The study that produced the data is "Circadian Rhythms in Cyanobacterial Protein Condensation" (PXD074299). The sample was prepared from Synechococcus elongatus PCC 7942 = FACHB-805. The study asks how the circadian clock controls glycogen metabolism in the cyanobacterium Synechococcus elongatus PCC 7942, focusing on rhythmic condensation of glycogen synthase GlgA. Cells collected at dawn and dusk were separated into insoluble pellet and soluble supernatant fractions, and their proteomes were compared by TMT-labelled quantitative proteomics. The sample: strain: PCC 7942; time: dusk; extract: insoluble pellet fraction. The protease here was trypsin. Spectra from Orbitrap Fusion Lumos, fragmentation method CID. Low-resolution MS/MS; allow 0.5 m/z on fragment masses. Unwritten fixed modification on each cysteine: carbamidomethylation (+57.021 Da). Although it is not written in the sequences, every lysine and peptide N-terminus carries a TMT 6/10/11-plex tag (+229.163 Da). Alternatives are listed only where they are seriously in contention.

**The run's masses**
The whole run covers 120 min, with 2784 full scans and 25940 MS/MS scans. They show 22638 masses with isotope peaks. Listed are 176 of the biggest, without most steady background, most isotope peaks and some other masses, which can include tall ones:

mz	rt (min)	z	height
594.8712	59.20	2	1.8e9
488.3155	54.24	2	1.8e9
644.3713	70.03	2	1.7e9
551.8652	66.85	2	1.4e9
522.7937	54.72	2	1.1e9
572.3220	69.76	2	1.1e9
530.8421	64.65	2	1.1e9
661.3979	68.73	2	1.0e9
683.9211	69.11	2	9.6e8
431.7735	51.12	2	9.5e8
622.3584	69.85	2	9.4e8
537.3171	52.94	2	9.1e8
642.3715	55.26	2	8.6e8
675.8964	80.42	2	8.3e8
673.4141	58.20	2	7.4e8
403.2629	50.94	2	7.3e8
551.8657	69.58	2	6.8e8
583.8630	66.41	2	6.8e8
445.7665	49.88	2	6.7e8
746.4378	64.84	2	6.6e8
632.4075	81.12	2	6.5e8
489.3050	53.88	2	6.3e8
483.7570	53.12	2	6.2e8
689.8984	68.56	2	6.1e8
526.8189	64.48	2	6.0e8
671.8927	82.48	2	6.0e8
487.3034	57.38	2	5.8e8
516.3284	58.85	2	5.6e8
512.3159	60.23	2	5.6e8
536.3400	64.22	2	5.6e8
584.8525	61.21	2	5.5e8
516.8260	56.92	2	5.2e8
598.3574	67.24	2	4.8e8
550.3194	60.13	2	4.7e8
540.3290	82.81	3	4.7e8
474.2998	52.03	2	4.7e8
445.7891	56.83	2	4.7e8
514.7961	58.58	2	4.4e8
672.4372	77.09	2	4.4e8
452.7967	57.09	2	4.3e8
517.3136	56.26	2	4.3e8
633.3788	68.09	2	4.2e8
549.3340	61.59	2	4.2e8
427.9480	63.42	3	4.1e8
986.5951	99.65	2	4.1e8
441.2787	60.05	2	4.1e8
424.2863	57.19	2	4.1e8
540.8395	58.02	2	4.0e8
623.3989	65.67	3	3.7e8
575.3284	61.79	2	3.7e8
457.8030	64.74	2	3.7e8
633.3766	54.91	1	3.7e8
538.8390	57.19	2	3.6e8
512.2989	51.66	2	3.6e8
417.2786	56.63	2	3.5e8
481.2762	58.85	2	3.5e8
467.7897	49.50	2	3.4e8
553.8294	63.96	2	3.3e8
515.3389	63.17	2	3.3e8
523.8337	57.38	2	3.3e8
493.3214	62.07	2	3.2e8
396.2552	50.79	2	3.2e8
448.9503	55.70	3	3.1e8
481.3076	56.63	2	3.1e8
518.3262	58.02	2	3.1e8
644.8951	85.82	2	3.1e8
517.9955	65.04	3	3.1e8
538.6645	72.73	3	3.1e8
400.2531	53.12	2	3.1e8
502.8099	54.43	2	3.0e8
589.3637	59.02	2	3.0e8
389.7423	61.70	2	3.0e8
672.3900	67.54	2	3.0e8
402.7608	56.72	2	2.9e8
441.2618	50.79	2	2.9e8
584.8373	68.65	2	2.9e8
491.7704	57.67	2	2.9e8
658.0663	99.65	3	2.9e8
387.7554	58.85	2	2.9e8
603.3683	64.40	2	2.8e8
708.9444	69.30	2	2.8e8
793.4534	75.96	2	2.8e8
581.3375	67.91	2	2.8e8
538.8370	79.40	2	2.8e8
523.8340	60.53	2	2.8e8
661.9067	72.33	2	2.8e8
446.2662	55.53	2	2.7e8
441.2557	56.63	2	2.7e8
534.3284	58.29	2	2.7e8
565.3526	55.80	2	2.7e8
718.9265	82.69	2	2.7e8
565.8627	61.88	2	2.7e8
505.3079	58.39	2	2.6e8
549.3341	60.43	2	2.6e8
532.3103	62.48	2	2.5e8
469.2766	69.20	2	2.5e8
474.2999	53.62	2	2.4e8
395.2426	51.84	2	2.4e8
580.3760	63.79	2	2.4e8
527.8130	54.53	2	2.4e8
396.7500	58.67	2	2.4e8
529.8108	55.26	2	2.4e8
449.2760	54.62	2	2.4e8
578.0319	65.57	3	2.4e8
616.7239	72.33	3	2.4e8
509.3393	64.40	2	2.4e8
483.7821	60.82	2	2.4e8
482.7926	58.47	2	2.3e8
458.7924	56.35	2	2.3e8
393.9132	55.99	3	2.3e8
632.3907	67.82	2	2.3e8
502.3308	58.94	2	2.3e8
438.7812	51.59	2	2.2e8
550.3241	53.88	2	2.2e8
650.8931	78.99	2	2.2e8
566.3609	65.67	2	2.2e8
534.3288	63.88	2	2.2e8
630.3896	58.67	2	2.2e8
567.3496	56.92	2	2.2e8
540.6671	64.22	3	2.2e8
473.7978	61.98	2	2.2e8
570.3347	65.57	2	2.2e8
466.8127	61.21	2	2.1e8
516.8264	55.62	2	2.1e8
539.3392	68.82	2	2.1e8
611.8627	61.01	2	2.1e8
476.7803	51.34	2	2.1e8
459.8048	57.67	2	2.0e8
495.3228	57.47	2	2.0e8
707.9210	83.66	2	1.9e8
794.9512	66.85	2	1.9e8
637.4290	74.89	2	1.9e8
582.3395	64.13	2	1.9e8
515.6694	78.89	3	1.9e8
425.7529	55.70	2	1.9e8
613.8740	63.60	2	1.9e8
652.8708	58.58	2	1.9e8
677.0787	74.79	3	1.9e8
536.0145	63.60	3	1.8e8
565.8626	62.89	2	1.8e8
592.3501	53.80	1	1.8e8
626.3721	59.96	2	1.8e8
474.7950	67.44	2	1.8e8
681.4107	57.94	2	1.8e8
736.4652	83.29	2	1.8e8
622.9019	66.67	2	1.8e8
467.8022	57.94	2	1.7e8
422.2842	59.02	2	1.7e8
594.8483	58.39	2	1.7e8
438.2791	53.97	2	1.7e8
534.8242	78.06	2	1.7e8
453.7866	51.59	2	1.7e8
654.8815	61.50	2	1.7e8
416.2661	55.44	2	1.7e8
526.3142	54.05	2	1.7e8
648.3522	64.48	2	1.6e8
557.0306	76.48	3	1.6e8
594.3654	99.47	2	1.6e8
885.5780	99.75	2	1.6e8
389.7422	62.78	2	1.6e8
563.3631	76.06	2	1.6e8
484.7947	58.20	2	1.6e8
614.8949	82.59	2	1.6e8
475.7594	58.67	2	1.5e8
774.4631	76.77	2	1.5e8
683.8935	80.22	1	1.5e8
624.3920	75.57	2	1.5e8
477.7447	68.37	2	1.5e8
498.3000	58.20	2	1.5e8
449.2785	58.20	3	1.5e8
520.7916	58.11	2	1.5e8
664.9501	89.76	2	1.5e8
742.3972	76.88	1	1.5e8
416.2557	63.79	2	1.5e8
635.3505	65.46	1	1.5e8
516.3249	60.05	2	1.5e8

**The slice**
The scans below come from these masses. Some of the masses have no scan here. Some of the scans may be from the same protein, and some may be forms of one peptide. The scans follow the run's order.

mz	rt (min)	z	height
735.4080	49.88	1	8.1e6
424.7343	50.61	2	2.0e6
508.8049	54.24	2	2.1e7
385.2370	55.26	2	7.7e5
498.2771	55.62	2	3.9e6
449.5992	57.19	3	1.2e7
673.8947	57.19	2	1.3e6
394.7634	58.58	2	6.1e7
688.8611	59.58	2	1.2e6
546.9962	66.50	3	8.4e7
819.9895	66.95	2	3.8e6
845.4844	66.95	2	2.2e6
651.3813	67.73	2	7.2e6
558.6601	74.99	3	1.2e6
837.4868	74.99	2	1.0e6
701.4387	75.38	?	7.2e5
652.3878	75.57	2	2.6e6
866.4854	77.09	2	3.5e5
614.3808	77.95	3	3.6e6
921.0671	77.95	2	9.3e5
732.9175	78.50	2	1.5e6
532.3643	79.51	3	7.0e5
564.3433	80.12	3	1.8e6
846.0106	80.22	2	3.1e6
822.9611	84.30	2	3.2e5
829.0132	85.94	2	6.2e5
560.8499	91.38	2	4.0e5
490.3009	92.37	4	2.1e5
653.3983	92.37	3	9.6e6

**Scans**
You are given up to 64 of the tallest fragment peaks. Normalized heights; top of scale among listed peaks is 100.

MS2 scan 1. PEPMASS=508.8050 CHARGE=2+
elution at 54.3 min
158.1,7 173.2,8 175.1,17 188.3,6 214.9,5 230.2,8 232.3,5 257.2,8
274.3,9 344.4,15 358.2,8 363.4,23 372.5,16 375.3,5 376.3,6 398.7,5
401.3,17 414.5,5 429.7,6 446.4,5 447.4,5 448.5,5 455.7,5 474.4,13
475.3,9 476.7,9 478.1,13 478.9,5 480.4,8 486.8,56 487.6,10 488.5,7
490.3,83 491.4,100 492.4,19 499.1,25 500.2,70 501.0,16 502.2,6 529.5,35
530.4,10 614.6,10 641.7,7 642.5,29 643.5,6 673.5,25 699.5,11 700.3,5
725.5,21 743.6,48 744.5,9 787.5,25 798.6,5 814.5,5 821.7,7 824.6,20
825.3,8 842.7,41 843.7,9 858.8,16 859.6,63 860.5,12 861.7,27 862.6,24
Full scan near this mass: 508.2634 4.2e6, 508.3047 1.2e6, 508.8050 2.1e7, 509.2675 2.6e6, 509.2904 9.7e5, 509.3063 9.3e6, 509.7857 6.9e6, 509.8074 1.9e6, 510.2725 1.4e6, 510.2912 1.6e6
Proposed sequence: NGQITVR, high
Source protein: Phycobilisome rod-core linker polypeptide (Synpcc7942_2030, Q31LK9)
Peak identities: 274.3 -> y2; 375.3 -> y3; 673.5 -> y6; 344.4 -> b1; 401.3 -> b2; 529.5 -> b3; 642.5 -> b4; 743.6 -> b5; 842.7 -> b6; 725.5 -> b5-H2O; 824.6 -> b6-H2O; 500.2 -> p-H2O++; 530.4 -> b3 13C; 643.5 -> b4 13C; 744.5 -> b5 13C; 843.7 -> b6 13C

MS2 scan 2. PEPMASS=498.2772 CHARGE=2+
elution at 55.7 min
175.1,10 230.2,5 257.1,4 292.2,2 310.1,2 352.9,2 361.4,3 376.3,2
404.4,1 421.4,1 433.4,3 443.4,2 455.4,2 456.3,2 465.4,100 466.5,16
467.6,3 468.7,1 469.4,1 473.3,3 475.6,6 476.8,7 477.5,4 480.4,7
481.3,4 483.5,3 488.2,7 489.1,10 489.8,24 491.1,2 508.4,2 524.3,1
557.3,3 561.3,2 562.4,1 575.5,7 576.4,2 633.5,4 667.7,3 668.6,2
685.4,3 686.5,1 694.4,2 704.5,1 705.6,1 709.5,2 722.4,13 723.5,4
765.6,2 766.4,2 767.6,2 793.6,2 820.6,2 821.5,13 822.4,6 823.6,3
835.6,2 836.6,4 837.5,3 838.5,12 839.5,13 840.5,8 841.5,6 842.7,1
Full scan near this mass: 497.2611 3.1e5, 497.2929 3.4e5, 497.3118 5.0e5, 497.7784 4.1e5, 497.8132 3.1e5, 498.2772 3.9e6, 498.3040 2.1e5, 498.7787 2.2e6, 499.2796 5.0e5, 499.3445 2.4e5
Proposed sequence: GSNSFVR, high
Source protein: Gamma-glutamyl phosphate reductase (proA, Q31KX4)
Peak identities: 175.1 -> y1; 508.4 -> y4; 488.2 -> b3; 575.5 -> b4; 722.4 -> b5; 821.5 -> b6; 257.1 -> y2-NH3; 557.3 -> b4-H2O; 489.1 -> p-H2O++; 576.4 -> b4 13C; 723.5 -> b5 13C; 822.4 -> b6 13C

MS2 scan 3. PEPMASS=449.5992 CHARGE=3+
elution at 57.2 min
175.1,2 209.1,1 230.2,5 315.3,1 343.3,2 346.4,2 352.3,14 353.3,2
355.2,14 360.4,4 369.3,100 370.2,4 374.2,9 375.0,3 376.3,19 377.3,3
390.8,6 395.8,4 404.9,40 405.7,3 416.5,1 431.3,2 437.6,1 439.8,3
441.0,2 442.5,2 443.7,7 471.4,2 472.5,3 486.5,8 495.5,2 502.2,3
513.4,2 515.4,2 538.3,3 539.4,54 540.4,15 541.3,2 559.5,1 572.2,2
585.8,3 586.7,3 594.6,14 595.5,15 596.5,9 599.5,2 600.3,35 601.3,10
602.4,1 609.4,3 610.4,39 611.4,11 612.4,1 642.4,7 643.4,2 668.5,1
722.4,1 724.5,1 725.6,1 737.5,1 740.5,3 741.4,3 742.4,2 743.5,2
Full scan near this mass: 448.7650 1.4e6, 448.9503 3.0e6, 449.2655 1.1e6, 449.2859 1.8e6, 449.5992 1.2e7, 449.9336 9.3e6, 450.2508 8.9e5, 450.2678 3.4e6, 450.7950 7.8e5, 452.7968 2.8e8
Proposed sequence: ALGEHAYK, high
Source protein: 3-oxoacyl-[acyl-carrier-protein] synthase 2 (Synpcc7942_0537, Q31QV0)
Peak identities: 376.3 -> y1; 539.4 -> y2; 610.4 -> y3; 374.2 -> y4++; 600.3 -> b4; 369.3 -> b5++; 404.9 -> b6++; 486.5 -> b7++; 377.3 -> y1 13C; 540.4 -> y2 13C; 601.3 -> b4 13C; 611.4 -> y3 13C

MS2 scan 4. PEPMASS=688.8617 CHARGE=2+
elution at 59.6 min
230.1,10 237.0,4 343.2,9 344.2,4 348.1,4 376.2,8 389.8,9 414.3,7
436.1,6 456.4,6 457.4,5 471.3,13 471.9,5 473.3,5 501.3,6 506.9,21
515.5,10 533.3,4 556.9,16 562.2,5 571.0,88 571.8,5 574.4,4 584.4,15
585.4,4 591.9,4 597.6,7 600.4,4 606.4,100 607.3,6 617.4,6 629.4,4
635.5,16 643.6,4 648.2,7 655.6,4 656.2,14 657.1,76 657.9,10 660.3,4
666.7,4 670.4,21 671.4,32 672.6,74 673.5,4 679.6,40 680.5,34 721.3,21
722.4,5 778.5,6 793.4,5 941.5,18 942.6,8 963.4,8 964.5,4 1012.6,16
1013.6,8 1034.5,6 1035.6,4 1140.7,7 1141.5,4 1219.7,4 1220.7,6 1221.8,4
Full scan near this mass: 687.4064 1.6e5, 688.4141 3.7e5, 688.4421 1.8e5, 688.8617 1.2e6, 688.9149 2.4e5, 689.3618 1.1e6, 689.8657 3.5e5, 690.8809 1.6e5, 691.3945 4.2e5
Proposed sequence: LIQHGYAQAM[Oxidation], high
Source protein: 3-oxoacyl-[acyl-carrier-protein] synthase 2 (Synpcc7942_0537, Q31QV0)
Peak identities: 237.0 -> y2; 436.1 -> y4; 656.2 -> y6; 793.4 -> y7; 1034.5 -> y9; 343.2 -> b1; 456.4 -> b2; 584.4 -> b3; 721.3 -> b4; 778.5 -> b5; 389.8 -> b5++; 941.5 -> b6; 471.3 -> b6++; 1012.6 -> b7; 506.9 -> b7++; 1140.7 -> b8; 571.0 -> b8++; 606.4 -> b9++; 348.1 -> y3-NH3; 679.6 -> p-H2O++; 585.4 -> b3 13C; 722.4 -> b4 13C; 942.6 -> b6 13C; 1013.6 -> b7 13C; 1035.6 -> y9 13C; 1141.5 -> b8 13C

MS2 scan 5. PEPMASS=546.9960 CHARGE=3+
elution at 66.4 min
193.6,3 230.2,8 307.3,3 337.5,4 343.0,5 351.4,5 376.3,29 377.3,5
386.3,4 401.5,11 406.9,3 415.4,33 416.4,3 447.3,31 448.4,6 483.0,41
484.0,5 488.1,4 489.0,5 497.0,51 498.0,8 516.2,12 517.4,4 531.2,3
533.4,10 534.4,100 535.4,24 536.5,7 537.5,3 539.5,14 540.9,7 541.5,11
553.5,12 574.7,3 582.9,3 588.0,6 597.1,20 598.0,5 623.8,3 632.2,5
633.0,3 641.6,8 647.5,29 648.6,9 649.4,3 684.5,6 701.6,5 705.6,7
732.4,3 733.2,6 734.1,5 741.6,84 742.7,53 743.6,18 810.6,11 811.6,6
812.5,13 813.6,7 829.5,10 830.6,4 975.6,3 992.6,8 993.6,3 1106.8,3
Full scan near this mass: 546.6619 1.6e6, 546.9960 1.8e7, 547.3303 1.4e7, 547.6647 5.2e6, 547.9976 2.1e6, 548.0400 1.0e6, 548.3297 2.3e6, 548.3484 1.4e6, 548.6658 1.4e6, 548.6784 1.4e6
Proposed sequence: RFPAQYLSAK, high
Source protein: Phycobilisome rod-core linker polypeptide (Synpcc7942_2030, Q31LK9)
Peak identities: 376.3 -> y1; 447.3 -> y2; 534.4 -> y3; 647.5 -> y4; 810.6 -> y5; 1106.8 -> y8; 386.3 -> b1; 533.4 -> b2; 701.6 -> b4; 351.4 -> b4++; 829.5 -> b5; 415.4 -> b5++; 992.6 -> b6; 497.0 -> b6++; 553.5 -> b7++; 597.1 -> b8++; 684.5 -> b4-NH3; 812.5 -> b5-NH3; 975.6 -> b6-NH3; 377.3 -> y1 13C; 448.4 -> y2 13C; 535.4 -> y3 13C; 648.6 -> y4 13C; 813.6 -> b5-NH3 13C; 830.6 -> b5 13C; 993.6 -> b6 13C

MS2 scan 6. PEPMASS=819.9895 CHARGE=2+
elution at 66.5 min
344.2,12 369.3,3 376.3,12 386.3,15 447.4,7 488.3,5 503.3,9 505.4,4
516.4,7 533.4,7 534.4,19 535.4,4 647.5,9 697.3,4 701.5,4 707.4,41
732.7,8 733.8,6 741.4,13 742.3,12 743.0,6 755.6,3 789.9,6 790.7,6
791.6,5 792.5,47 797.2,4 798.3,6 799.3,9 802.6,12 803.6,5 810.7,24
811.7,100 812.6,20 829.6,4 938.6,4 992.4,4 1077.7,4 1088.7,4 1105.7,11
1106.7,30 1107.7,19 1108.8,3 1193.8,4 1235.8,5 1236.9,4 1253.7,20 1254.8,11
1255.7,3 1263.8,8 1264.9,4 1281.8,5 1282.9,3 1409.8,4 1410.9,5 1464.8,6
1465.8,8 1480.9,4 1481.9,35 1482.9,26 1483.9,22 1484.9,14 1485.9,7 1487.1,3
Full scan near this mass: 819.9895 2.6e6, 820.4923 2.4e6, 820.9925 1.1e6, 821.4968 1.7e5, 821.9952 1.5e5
The same neutral mass as scan 5, at another charge and at about the same time. Shared peaks include scan 5's b2, b4, b5, y1, y2, y3, y4 and y8.
Proposed sequence: RFPAQYLSAK, high
Source protein: Phycobilisome rod-core linker polypeptide (Synpcc7942_2030, Q31LK9)
Peak identities: 376.3 -> y1; 447.4 -> y2; 534.4 -> y3; 647.5 -> y4; 938.6 -> y6; 1106.7 -> y8; 1253.7 -> y9; 386.3 -> b1; 533.4 -> b2; 701.5 -> b4; 829.6 -> b5; 1105.7 -> b7; 1263.8 -> b9; 792.5 -> y5-H2O; 1077.7 -> a7; 535.4 -> y3 13C; 1107.7 -> y8 13C; 1254.8 -> y9 13C; 1264.9 -> b9 13C

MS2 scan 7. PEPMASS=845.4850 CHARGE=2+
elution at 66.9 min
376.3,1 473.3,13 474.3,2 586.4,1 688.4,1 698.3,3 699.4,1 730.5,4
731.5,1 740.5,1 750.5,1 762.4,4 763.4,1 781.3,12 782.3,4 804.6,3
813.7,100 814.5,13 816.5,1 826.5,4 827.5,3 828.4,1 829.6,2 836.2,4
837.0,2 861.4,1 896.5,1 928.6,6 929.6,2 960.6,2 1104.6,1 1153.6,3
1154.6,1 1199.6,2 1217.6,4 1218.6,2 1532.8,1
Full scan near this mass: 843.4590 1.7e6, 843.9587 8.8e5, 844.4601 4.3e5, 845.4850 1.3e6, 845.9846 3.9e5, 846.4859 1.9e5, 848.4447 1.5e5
Proposed sequence: VGGM[Oxidation]GDVVGSLPK, high
Source protein: Glycogen synthase (glgA, Q935Y7)
Peak identities: 376.3 -> y1; 473.3 -> y2; 586.4 -> y3; 730.5 -> y5; 829.6 -> y6; 928.6 -> y7; 762.4 -> b6; 960.6 -> b8; 1104.6 -> b10; 1217.6 -> b11; 1199.6 -> b11-H2O; 474.3 -> y2 13C; 731.5 -> y5 13C; 763.4 -> b6 13C; 929.6 -> y7 13C; 1218.6 -> b11 13C

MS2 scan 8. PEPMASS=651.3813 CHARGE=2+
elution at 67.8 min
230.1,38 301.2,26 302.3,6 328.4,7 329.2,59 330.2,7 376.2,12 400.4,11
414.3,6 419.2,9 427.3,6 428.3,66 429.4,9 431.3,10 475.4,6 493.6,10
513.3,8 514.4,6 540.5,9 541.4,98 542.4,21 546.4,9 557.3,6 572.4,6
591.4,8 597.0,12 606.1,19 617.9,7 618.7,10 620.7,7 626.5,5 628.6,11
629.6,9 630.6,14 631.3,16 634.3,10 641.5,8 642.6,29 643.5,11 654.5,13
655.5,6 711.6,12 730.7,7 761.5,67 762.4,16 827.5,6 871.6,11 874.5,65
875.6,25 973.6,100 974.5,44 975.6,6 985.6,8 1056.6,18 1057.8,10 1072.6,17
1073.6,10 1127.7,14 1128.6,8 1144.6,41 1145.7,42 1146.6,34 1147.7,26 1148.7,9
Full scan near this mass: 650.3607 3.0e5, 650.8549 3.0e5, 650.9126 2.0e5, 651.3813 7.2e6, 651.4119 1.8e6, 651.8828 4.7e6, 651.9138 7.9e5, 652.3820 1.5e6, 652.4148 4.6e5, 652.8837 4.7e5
Proposed sequence: VVLLGCGGAAR, high
Source protein: Shikimate dehydrogenase (NADP(+)) (aroE, Q31KC2)
Peak identities: 431.3 -> y5; 591.4 -> y6; 761.5 -> y8; 874.5 -> y9; 973.6 -> y10; 329.2 -> b1; 428.3 -> b2; 541.4 -> b3; 654.5 -> b4; 711.6 -> b5; 871.6 -> b6; 985.6 -> b8; 1056.6 -> b9; 1127.7 -> b10; 414.3 -> y5-NH3; 631.3 -> y7-NH3; 301.2 -> a1; 400.4 -> a2; 513.3 -> a3; 626.5 -> a4; 642.6 -> p-H2O++; 429.4 -> b2 13C; 542.4 -> b3 13C; 655.5 -> b4 13C; 762.4 -> y8 13C; 875.6 -> y9 13C; 974.5 -> y10 13C; 1057.8 -> b9 13C; 1128.6 -> b10 13C

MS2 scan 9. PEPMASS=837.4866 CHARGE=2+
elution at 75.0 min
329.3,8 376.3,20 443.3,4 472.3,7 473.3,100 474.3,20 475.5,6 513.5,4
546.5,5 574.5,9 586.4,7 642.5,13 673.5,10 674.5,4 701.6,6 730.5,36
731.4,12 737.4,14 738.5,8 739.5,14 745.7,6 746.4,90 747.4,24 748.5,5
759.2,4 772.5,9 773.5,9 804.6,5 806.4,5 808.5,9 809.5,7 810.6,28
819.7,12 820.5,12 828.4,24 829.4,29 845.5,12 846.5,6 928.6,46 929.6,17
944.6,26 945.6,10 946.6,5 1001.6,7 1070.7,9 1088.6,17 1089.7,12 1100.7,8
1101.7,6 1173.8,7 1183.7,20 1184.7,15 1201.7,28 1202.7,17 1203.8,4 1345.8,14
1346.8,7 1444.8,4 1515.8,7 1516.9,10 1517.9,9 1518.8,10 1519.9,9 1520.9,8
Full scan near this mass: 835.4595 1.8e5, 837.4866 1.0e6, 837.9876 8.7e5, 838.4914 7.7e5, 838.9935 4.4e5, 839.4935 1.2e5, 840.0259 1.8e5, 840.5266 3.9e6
Against scan 7, this peptide measures about 16.00 Da lighter. The peaks in common include that scan's y1, y2, y3, y5 and y7. Moved by the same mass: scan 7's b6 to 746.4, b8 to 944.6, b10 to 1088.6, b11 to 1201.7.
Proposed sequence: VGGMGDVVGSLPK, high
Source protein: Glycogen synthase (glgA, Q935Y7)
Peak identities: 376.3 -> y1; 473.3 -> y2; 586.4 -> y3; 673.5 -> y4; 730.5 -> y5; 928.6 -> y7; 1100.7 -> y9; 1345.8 -> y12; 329.3 -> b1; 443.3 -> b3; 574.5 -> b4; 746.4 -> b6; 845.5 -> b7; 944.6 -> b8; 1001.6 -> b9; 1088.6 -> b10; 1201.7 -> b11; 513.5 -> y8-H2O++; 1070.7 -> b10-H2O; 1183.7 -> b11-H2O; 546.5 -> a4; 1173.8 -> a11; 474.3 -> y2 13C; 674.5 -> y4 13C; 731.4 -> y5 13C; 747.4 -> b6 13C; 846.5 -> b7 13C; 929.6 -> y7 13C; 945.6 -> b8 13C; 1089.7 -> b10 13C; 1101.7 -> y9 13C; 1184.7 -> b11-H2O 13C; 1202.7 -> b11 13C; 1346.8 -> y12 13C

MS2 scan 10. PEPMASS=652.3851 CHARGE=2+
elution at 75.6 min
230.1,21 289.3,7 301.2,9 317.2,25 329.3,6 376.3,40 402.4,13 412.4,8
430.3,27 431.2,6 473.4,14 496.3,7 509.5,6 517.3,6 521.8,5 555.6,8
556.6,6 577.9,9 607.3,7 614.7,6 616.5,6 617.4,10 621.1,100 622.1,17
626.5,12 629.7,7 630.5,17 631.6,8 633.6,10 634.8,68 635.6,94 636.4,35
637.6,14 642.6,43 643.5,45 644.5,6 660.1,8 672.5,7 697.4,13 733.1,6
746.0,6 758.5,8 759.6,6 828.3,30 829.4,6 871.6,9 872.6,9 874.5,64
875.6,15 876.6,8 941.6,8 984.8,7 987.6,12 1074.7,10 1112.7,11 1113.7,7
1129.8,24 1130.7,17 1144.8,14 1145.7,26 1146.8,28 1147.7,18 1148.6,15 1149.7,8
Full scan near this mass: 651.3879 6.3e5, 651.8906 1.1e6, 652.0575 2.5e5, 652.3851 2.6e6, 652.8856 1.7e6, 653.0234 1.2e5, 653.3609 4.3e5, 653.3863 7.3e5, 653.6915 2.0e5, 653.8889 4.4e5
Proposed sequence: SLPVAMLTSR, high
Source protein: histidine kinase (Synpcc7942_1014, Q31PH5)
Peak identities: 607.3 -> y5; 874.5 -> y8; 987.6 -> y9; 317.2 -> b1; 430.3 -> b2; 626.5 -> b4; 697.4 -> b5; 941.6 -> b7; 1129.8 -> b9; 412.4 -> b2-H2O; 509.5 -> b3-H2O; 289.3 -> a1; 402.4 -> a2; 643.5 -> p-H2O++; 431.2 -> b2 13C; 875.6 -> y8 13C; 1130.7 -> b9 13C

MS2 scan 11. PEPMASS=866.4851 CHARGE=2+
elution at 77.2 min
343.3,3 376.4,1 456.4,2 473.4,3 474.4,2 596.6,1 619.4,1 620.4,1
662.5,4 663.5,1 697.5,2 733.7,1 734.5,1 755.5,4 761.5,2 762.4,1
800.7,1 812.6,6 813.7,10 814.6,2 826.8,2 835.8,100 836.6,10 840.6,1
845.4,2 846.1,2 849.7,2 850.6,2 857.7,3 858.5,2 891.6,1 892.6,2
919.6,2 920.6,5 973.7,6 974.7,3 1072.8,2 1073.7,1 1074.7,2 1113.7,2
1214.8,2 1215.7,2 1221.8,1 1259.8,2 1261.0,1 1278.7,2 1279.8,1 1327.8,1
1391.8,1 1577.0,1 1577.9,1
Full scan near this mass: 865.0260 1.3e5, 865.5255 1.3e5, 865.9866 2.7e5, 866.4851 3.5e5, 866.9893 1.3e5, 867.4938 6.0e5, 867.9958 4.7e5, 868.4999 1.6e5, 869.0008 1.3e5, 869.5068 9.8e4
Proposed sequence: FIEGGWPGANPK as its M+1 isotope, medium
Source protein: Citramalate synthase (leu1, Q8GA98), if the peptide is right
Peak identities: 473.4 -> y2; 812.6 -> y6; 919.6 -> b6; 456.4 -> y2-NH3

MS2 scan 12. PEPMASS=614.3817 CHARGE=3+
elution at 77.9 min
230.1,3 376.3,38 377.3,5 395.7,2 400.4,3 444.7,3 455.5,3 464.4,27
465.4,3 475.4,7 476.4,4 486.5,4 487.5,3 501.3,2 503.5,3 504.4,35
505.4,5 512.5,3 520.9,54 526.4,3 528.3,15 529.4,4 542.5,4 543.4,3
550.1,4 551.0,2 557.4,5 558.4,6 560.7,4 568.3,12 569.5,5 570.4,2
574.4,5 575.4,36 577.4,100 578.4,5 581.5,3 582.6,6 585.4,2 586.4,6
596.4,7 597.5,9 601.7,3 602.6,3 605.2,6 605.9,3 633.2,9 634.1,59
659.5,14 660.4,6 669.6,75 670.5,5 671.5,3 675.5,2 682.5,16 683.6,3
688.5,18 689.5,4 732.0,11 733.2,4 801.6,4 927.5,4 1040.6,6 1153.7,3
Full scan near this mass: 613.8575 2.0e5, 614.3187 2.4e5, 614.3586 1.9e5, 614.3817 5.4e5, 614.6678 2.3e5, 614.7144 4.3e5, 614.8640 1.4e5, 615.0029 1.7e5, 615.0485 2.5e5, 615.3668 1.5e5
Proposed sequence: GAIAEGQALILAQK, high
Source protein: Histidine--tRNA ligase (hisS, Q31KX6)
Peak identities: 376.3 -> y1; 504.4 -> y2; 575.4 -> y3; 688.5 -> y4; 801.6 -> y5; 542.5 -> b4; 927.5 -> b8; 464.4 -> b8++; 1040.6 -> b9; 520.9 -> b9++; 1153.7 -> b10; 577.4 -> b10++; 634.1 -> b11++; 669.6 -> b12++; 558.4 -> y3-NH3; 568.3 -> b10-H2O++; 377.3 -> y1 13C; 505.4 -> y2 13C; 689.5 -> y4 13C

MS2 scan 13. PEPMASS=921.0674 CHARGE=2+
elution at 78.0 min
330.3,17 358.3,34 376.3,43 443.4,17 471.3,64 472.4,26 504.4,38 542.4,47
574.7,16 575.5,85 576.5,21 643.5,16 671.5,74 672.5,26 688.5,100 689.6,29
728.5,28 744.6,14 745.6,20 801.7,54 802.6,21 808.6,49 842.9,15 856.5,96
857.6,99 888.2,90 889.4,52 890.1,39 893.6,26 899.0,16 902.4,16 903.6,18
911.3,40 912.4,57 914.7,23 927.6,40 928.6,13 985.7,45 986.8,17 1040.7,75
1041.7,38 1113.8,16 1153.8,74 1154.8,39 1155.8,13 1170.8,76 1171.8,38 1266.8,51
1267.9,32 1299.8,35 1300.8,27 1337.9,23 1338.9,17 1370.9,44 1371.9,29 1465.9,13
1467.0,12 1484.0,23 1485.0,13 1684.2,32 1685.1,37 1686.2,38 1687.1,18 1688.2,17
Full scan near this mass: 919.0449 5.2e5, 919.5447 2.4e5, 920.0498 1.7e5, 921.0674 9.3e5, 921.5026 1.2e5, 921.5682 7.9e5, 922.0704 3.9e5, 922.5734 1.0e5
Same neutral mass as scan 12, at another charge and at about the same time. The peaks in common include that scan's b8, b9, b10, y1, y2, y3, y4 and y5.
Proposed sequence: GAIAEGQALILAQK, high
Source protein: Histidine--tRNA ligase (hisS, Q31KX6)
Peak identities: 376.3 -> y1; 504.4 -> y2; 575.5 -> y3; 688.5 -> y4; 801.7 -> y5; 914.7 -> y6; 985.7 -> y7; 1113.8 -> y8; 1170.8 -> y9; 1299.8 -> y10; 1370.9 -> y11; 1484.0 -> y12; 358.3 -> b2; 471.3 -> b3; 542.4 -> b4; 671.5 -> b5; 728.5 -> b6; 856.5 -> b7; 927.6 -> b8; 1040.7 -> b9; 1153.8 -> b10; 1266.8 -> b11; 1337.9 -> b12; 1465.9 -> b13; 330.3 -> a2; 443.4 -> a3; 643.5 -> a5; 912.4 -> p-H2O++; 472.4 -> b3 13C; 576.5 -> y3 13C; 672.5 -> b5 13C; 689.6 -> y4 13C; 802.6 -> y5 13C; 928.6 -> b8 13C; 986.8 -> y7 13C; 1041.7 -> b9 13C; 1154.8 -> b10 13C; 1171.8 -> y9 13C; 1267.9 -> b11 13C; 1300.8 -> y10 13C; 1338.9 -> b12 13C; 1371.9 -> y11 13C; 1467.0 -> b13 13C; 1485.0 -> y12 13C

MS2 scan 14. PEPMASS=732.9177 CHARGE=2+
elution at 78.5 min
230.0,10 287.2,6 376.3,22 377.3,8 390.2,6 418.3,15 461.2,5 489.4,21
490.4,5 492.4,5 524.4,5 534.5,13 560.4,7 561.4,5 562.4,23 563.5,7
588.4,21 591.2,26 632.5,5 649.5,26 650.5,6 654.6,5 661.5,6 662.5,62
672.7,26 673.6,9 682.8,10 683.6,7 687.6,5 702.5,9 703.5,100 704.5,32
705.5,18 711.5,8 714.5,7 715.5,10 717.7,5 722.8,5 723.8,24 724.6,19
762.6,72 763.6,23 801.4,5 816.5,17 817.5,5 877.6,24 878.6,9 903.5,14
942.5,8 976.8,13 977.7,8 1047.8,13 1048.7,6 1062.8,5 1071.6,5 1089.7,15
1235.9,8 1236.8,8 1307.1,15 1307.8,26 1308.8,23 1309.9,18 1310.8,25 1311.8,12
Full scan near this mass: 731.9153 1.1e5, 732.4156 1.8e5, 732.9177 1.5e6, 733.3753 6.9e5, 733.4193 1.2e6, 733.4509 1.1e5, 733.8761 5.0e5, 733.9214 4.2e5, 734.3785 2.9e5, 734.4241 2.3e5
Proposed sequence: GMAVDLSWK, high
Source protein: Glycogen synthase (glgA, Q935Y7)
Peak identities: 376.3 -> y1; 562.4 -> y2; 649.5 -> y3; 762.6 -> y4; 877.6 -> y5; 1047.8 -> y7; 524.4 -> y7++; 287.2 -> b1; 418.3 -> b2; 489.4 -> b3; 588.4 -> b4; 703.5 -> b5; 816.5 -> b6; 903.5 -> b7; 1089.7 -> b8; 632.5 -> y3-NH3; 1071.6 -> b8-H2O; 390.2 -> a2; 560.4 -> a4; 490.4 -> b3 13C; 563.5 -> y2 13C; 650.5 -> y3 13C; 704.5 -> b5 13C; 763.6 -> y4 13C; 817.5 -> b6 13C; 878.6 -> y5 13C; 1048.7 -> y7 13C

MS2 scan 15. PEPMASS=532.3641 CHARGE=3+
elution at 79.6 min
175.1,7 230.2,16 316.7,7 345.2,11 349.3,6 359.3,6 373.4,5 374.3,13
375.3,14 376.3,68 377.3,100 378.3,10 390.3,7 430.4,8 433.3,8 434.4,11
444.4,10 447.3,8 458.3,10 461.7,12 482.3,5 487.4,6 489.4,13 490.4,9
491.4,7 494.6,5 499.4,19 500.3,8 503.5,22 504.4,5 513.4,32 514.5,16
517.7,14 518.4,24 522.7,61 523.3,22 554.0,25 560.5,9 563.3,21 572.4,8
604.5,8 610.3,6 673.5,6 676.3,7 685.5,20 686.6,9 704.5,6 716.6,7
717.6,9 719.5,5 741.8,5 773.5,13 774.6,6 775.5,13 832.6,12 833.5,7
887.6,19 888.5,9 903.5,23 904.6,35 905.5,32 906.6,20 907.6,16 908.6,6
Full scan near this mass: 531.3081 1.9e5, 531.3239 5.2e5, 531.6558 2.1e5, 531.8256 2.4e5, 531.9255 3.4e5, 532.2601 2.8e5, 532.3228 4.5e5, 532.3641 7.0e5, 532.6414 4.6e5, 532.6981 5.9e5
Proposed sequence: RPAALALLAIK, high
Source protein: HlyC/CorC family transporter (Synpcc7942_0187, Q31RV0)
Peak identities: 376.3 -> y1; 489.4 -> y2; 560.5 -> y3; 673.5 -> y4; 461.7 -> b7++; 518.4 -> b8++; 554.0 -> b9++; 359.3 -> y1-NH3; 904.6 -> b7-H2O

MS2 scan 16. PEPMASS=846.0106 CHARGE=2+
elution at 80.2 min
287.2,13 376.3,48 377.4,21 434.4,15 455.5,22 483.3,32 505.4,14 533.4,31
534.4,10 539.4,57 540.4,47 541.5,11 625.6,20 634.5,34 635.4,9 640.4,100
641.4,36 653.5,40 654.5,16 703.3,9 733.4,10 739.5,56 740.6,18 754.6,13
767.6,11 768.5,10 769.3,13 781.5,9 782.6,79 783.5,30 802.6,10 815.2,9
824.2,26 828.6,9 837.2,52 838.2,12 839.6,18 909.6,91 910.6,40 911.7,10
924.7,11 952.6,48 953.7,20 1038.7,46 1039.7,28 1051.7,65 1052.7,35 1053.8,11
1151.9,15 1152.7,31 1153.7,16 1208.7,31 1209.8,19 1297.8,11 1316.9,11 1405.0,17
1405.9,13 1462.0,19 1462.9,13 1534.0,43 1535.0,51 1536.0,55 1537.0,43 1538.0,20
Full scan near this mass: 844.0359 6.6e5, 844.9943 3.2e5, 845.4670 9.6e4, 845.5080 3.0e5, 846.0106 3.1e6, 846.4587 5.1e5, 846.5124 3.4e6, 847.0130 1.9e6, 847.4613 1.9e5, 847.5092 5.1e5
Proposed sequence: GPVGLEGLVTYK, high
Source protein: Gamma-glutamyl phosphate reductase (proA, Q31KX4)
Peak identities: 376.3 -> y1; 539.4 -> y2; 640.4 -> y3; 739.5 -> y4; 909.6 -> y6; 1038.7 -> y7; 1208.7 -> y9; 1405.0 -> y11; 703.3 -> y11++; 287.2 -> b1; 483.3 -> b3; 653.5 -> b5; 782.6 -> b6; 839.6 -> b7; 952.6 -> b8; 1051.7 -> b9; 1152.7 -> b10; 1297.8 -> b11-H2O; 455.5 -> y6++ or a3; 837.2 -> p-H2O++; 641.4 -> y3 13C; 654.5 -> b5 13C; 740.6 -> y4 13C; 783.5 -> b6 13C; 910.6 -> y6 13C; 953.7 -> b8 13C; 1039.7 -> y7 13C; 1052.7 -> b9 13C; 1153.7 -> b10 13C; 1209.8 -> y9 13C; 1405.9 -> y11 13C

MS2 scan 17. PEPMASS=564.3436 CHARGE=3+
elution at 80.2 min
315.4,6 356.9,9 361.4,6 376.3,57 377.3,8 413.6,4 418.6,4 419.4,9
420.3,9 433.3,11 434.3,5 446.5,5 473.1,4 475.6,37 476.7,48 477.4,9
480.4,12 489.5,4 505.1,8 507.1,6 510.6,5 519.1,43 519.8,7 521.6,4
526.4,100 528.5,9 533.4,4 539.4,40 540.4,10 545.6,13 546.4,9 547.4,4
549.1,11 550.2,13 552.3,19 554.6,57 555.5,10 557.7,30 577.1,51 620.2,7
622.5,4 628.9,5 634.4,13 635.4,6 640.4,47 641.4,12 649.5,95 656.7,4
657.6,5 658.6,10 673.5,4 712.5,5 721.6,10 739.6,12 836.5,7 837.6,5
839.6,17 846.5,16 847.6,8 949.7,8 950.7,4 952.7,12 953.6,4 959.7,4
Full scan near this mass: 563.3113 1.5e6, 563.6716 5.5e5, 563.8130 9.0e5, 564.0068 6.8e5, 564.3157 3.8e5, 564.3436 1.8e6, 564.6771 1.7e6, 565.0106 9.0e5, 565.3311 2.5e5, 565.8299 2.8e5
The same neutral mass as scan 16, in a different charge state and at about the same time. Recurring here: scan 16's b7, b8, y1, y2, y3 and y4.
Proposed sequence: GPVGLEGLVTYK, high
Source protein: Gamma-glutamyl phosphate reductase (proA, Q31KX4)
Peak identities: 376.3 -> y1; 539.4 -> y2; 640.4 -> y3; 739.6 -> y4; 519.8 -> y7++; 839.6 -> b7; 420.3 -> b7++; 952.7 -> b8; 476.7 -> b8++; 526.4 -> b9++; 658.6 -> b11++; 622.5 -> y3-H2O; 721.6 -> y4-H2O; 649.5 -> b11-H2O++; 377.3 -> y1 13C; 641.4 -> y3 13C; 953.6 -> b8 13C

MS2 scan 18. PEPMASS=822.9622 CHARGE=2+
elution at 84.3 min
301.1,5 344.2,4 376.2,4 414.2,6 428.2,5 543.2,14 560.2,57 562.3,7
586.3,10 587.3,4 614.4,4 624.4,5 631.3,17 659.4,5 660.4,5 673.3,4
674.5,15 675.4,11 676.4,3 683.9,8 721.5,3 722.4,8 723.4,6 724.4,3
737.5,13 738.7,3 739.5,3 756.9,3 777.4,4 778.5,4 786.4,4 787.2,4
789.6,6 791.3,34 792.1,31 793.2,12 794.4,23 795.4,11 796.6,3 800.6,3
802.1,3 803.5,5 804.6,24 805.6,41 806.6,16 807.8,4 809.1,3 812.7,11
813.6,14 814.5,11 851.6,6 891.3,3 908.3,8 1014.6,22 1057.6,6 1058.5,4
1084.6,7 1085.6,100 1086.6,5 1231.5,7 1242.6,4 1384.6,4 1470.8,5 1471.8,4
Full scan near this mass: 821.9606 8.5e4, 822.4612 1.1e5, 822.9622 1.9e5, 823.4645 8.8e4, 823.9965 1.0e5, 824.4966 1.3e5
Proposed sequence: ALPLLNYAPTTQN, high
Source protein: Phycobilisome rod-core linker polypeptide (Synpcc7942_2030, Q31LK9)
Peak identities: 560.2 -> y5; 631.3 -> y6; 794.4 -> y7; 908.3 -> y8; 1231.5 -> y11; 301.1 -> b1; 414.2 -> b2; 624.4 -> b4; 737.5 -> b5; 851.6 -> b6; 1014.6 -> b7; 1085.6 -> b8; 1384.6 -> b11; 344.2 -> y3-H2O; 543.2 -> y5-NH3; 891.3 -> y8-NH3; 813.6 -> p-H2O++; 795.4 -> y7 13C; 1086.6 -> b8 13C

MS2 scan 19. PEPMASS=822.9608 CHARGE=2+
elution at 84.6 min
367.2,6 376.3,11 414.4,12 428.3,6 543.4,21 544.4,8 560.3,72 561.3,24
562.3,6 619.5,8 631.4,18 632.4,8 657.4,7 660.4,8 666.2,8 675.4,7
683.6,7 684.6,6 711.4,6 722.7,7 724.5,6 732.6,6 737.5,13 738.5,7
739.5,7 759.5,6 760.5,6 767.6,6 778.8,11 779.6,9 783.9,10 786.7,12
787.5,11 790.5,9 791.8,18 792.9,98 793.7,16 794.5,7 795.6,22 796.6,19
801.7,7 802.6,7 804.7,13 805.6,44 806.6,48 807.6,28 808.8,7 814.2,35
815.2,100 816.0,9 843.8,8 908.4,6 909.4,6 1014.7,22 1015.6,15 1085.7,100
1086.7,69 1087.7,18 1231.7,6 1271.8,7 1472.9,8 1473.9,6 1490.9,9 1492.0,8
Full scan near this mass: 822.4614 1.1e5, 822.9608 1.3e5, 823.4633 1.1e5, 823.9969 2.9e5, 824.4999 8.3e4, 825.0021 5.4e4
Same precursor as scan 18 and at about the same time. Recurring here: scan 18's b2, b5, b7, b8, y5, y6, y8 and y11.
Proposed sequence: ALPLLNYAPTTQN, medium
Source protein: Phycobilisome rod-core linker polypeptide (Synpcc7942_2030, Q31LK9), if the peptide is right
Peak identities: 560.3 -> y5; 631.4 -> y6; 908.4 -> y8; 1231.7 -> y11; 414.4 -> b2; 737.5 -> b5; 1014.7 -> b7; 1085.7 -> b8; 543.4 -> y5-NH3; 814.2 -> p-H2O++; 544.4 -> y5-NH3 13C; 561.3 -> y5 13C; 632.4 -> y6 13C; 738.5 -> b5 13C; 1015.6 -> b7 13C; 1086.7 -> b8 13C

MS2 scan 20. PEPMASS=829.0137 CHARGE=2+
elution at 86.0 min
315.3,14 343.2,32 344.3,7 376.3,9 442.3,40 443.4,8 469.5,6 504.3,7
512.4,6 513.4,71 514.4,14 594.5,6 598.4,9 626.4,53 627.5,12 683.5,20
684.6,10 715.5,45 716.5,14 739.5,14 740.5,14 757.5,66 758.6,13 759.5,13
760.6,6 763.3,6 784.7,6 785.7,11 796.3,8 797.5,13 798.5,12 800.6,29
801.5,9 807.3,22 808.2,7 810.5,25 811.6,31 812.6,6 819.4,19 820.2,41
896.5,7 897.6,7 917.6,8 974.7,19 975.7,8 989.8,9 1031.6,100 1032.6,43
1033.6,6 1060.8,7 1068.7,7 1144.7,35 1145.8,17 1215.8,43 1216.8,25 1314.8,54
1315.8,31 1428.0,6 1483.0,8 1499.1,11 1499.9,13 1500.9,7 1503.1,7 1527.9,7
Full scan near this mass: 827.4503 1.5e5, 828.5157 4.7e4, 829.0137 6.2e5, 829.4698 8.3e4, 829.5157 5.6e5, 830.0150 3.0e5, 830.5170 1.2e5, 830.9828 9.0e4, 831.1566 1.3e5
Proposed sequence: IVAIGGGTGLSTLLR, high
Source protein: Putative gluconeogenesis factor (Synpcc7942_0386, Q31RA1)
Peak identities: 759.5 -> y7; 917.6 -> y9; 974.7 -> y10; 1031.6 -> y11; 1144.7 -> y12; 1215.8 -> y13; 1314.8 -> y14; 343.2 -> b1; 442.3 -> b2; 513.4 -> b3; 626.4 -> b4; 683.5 -> b5; 740.5 -> b6; 797.5 -> b7; 1068.7 -> b10; 1483.0 -> b14; 315.3 -> a1; 598.4 -> a4; 820.2 -> p-H2O++; 443.4 -> b2 13C; 514.4 -> b3 13C; 627.5 -> b4 13C; 684.6 -> b5 13C; 760.6 -> y7 13C; 975.7 -> y10 13C; 1032.6 -> y11 13C; 1145.8 -> y12 13C; 1216.8 -> y13 13C; 1315.8 -> y14 13C

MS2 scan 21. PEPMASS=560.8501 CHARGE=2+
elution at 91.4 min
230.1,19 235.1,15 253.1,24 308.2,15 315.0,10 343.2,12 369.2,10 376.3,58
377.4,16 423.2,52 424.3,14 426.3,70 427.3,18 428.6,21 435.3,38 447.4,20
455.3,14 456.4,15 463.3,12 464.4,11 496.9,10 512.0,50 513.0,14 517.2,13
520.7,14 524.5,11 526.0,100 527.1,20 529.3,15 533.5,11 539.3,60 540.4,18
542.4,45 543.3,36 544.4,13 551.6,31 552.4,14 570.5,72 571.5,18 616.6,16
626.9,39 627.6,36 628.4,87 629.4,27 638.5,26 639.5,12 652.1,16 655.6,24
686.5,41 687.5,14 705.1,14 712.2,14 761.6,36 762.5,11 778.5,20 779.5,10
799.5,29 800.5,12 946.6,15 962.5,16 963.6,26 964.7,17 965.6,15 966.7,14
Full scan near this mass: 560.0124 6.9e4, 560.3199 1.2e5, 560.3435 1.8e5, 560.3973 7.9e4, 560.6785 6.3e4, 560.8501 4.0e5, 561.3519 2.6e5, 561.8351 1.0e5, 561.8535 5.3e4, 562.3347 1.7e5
Proposed sequence: LLTELFR, fairly high
Source protein: Putative gluconeogenesis factor (Synpcc7942_0386, Q31RA1)
Peak identities: 435.3 -> y3; 778.5 -> y6; 343.2 -> b1; 456.4 -> b2; 686.5 -> b4; 799.5 -> b5; 946.6 -> b6; 539.3 -> b3-H2O; 529.3 -> a3; 551.6 -> p-H2O++; 540.4 -> b3-H2O 13C; 687.5 -> b4 13C; 779.5 -> y6 13C; 800.5 -> b5 13C

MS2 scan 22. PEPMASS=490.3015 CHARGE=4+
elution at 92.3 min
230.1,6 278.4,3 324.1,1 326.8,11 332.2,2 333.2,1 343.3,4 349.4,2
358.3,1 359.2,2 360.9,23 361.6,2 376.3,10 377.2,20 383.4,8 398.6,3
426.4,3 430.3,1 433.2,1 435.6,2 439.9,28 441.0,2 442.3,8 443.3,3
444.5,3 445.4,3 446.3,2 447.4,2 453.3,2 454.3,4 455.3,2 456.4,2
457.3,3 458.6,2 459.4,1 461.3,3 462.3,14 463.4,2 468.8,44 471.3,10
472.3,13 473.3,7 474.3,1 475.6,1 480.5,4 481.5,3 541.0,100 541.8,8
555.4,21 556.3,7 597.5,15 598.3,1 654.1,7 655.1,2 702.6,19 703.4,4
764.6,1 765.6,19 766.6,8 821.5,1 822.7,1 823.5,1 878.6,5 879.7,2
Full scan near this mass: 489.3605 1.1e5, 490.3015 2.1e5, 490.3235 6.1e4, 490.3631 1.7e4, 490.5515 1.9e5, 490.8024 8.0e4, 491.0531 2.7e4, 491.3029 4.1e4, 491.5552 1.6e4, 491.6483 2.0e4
Proposed sequence: VLLPLLPAVDAAPFHR, high
Source protein: DNA-binding domain-containing protein (Synpcc7942_0966, Q31PM3)
Peak identities: 230.1 -> y3++; 541.0 -> y10++; 360.9 -> y10+++; 597.5 -> y11++; 654.1 -> y12++; 702.6 -> y13++; 468.8 -> y13+++; 555.4 -> b3; 326.8 -> b4++; 765.6 -> b5; 383.4 -> b5++; 878.6 -> b6; 439.9 -> b6++; 766.6 -> b5 13C; 879.7 -> b6 13C

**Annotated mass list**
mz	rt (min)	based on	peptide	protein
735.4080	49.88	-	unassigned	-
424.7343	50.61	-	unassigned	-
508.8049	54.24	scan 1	NGQITVR	Phycobilisome rod-core linker polypeptide (Q31LK9)
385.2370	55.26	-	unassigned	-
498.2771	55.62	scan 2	GSNSFVR	proA
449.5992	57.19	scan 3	ALGEHAYK	3-oxoacyl-[acyl-carrier-protein] synthase 2 (Q31QV0)
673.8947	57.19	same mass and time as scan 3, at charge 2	ALGEHAYK	3-oxoacyl-[acyl-carrier-protein] synthase 2 (Q31QV0)
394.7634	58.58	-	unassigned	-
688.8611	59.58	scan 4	LIQHGYAQAM[Oxidation]	3-oxoacyl-[acyl-carrier-protein] synthase 2 (Q31QV0)
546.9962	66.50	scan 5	RFPAQYLSAK	Phycobilisome rod-core linker polypeptide (Q31LK9)
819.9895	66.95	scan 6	RFPAQYLSAK	Phycobilisome rod-core linker polypeptide (Q31LK9)
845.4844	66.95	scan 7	VGGM[Oxidation]GDVVGSLPK	glgA
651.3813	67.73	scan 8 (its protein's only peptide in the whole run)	VVLLGCGGAAR	aroE (rests on one peptide)
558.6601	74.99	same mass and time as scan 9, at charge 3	VGGMGDVVGSLPK	glgA
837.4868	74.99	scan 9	VGGMGDVVGSLPK	glgA
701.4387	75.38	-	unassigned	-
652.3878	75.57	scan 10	SLPVAMLTSR	histidine kinase (Q31PH5)
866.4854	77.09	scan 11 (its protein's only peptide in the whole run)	FIEGGWPGANPK as its M+1 isotope (uncertain)	leu1, if the peptide is right (rests on one peptide)
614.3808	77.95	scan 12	GAIAEGQALILAQK	hisS
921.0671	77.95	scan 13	GAIAEGQALILAQK	hisS
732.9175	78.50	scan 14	GMAVDLSWK	glgA
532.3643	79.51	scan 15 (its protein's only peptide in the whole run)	RPAALALLAIK	HlyC/CorC family transporter (Q31RV0) (rests on one peptide)
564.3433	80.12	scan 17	GPVGLEGLVTYK	proA
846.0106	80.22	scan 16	GPVGLEGLVTYK	proA
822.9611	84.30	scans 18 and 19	ALPLLNYAPTTQN	Phycobilisome rod-core linker polypeptide (Q31LK9)
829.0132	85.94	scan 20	IVAIGGGTGLSTLLR	Putative gluconeogenesis factor (Q31RA1)
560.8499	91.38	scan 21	LLTELFR	Putative gluconeogenesis factor (Q31RA1)
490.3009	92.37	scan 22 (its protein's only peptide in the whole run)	VLLPLLPAVDAAPFHR	DNA-binding domain-containing protein (Q31PM3) (rests on one peptide)
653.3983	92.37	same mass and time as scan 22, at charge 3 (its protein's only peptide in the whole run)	VLLPLLPAVDAAPFHR	DNA-binding domain-containing protein (Q31PM3) (rests on one peptide)

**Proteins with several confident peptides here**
- Scans 1, 5, 6 and 18: 3 peptides of Phycobilisome rod-core linker polypeptide (Synpcc7942_2030, Q31LK9). These scans cover residues 2-14, 72-78 and 203-212 of its 250 residues. Scan 19 may belong here too.
- Scans 2, 16 and 17: 2 peptides of Gamma-glutamyl phosphate reductase (proA, Q31KX4). These scans cover residues 205-211 and 394-405 of its 431 residues.
- Scans 3 and 4: 2 peptides of 3-oxoacyl-[acyl-carrier-protein] synthase 2 (Synpcc7942_0537, Q31QV0). These scans cover residues 180-189 and 325-332 of its 417 residues.
- Scans 7, 9 and 14: 2 peptides of Glycogen synthase (glgA, Q935Y7). These scans cover residues 16-28 and 433-441 of its 465 residues.
- Scans 20 and 21: 2 peptides of Putative gluconeogenesis factor (Synpcc7942_0386, Q31RA1). These scans cover residues 153-167 and 217-223 of its 469 residues.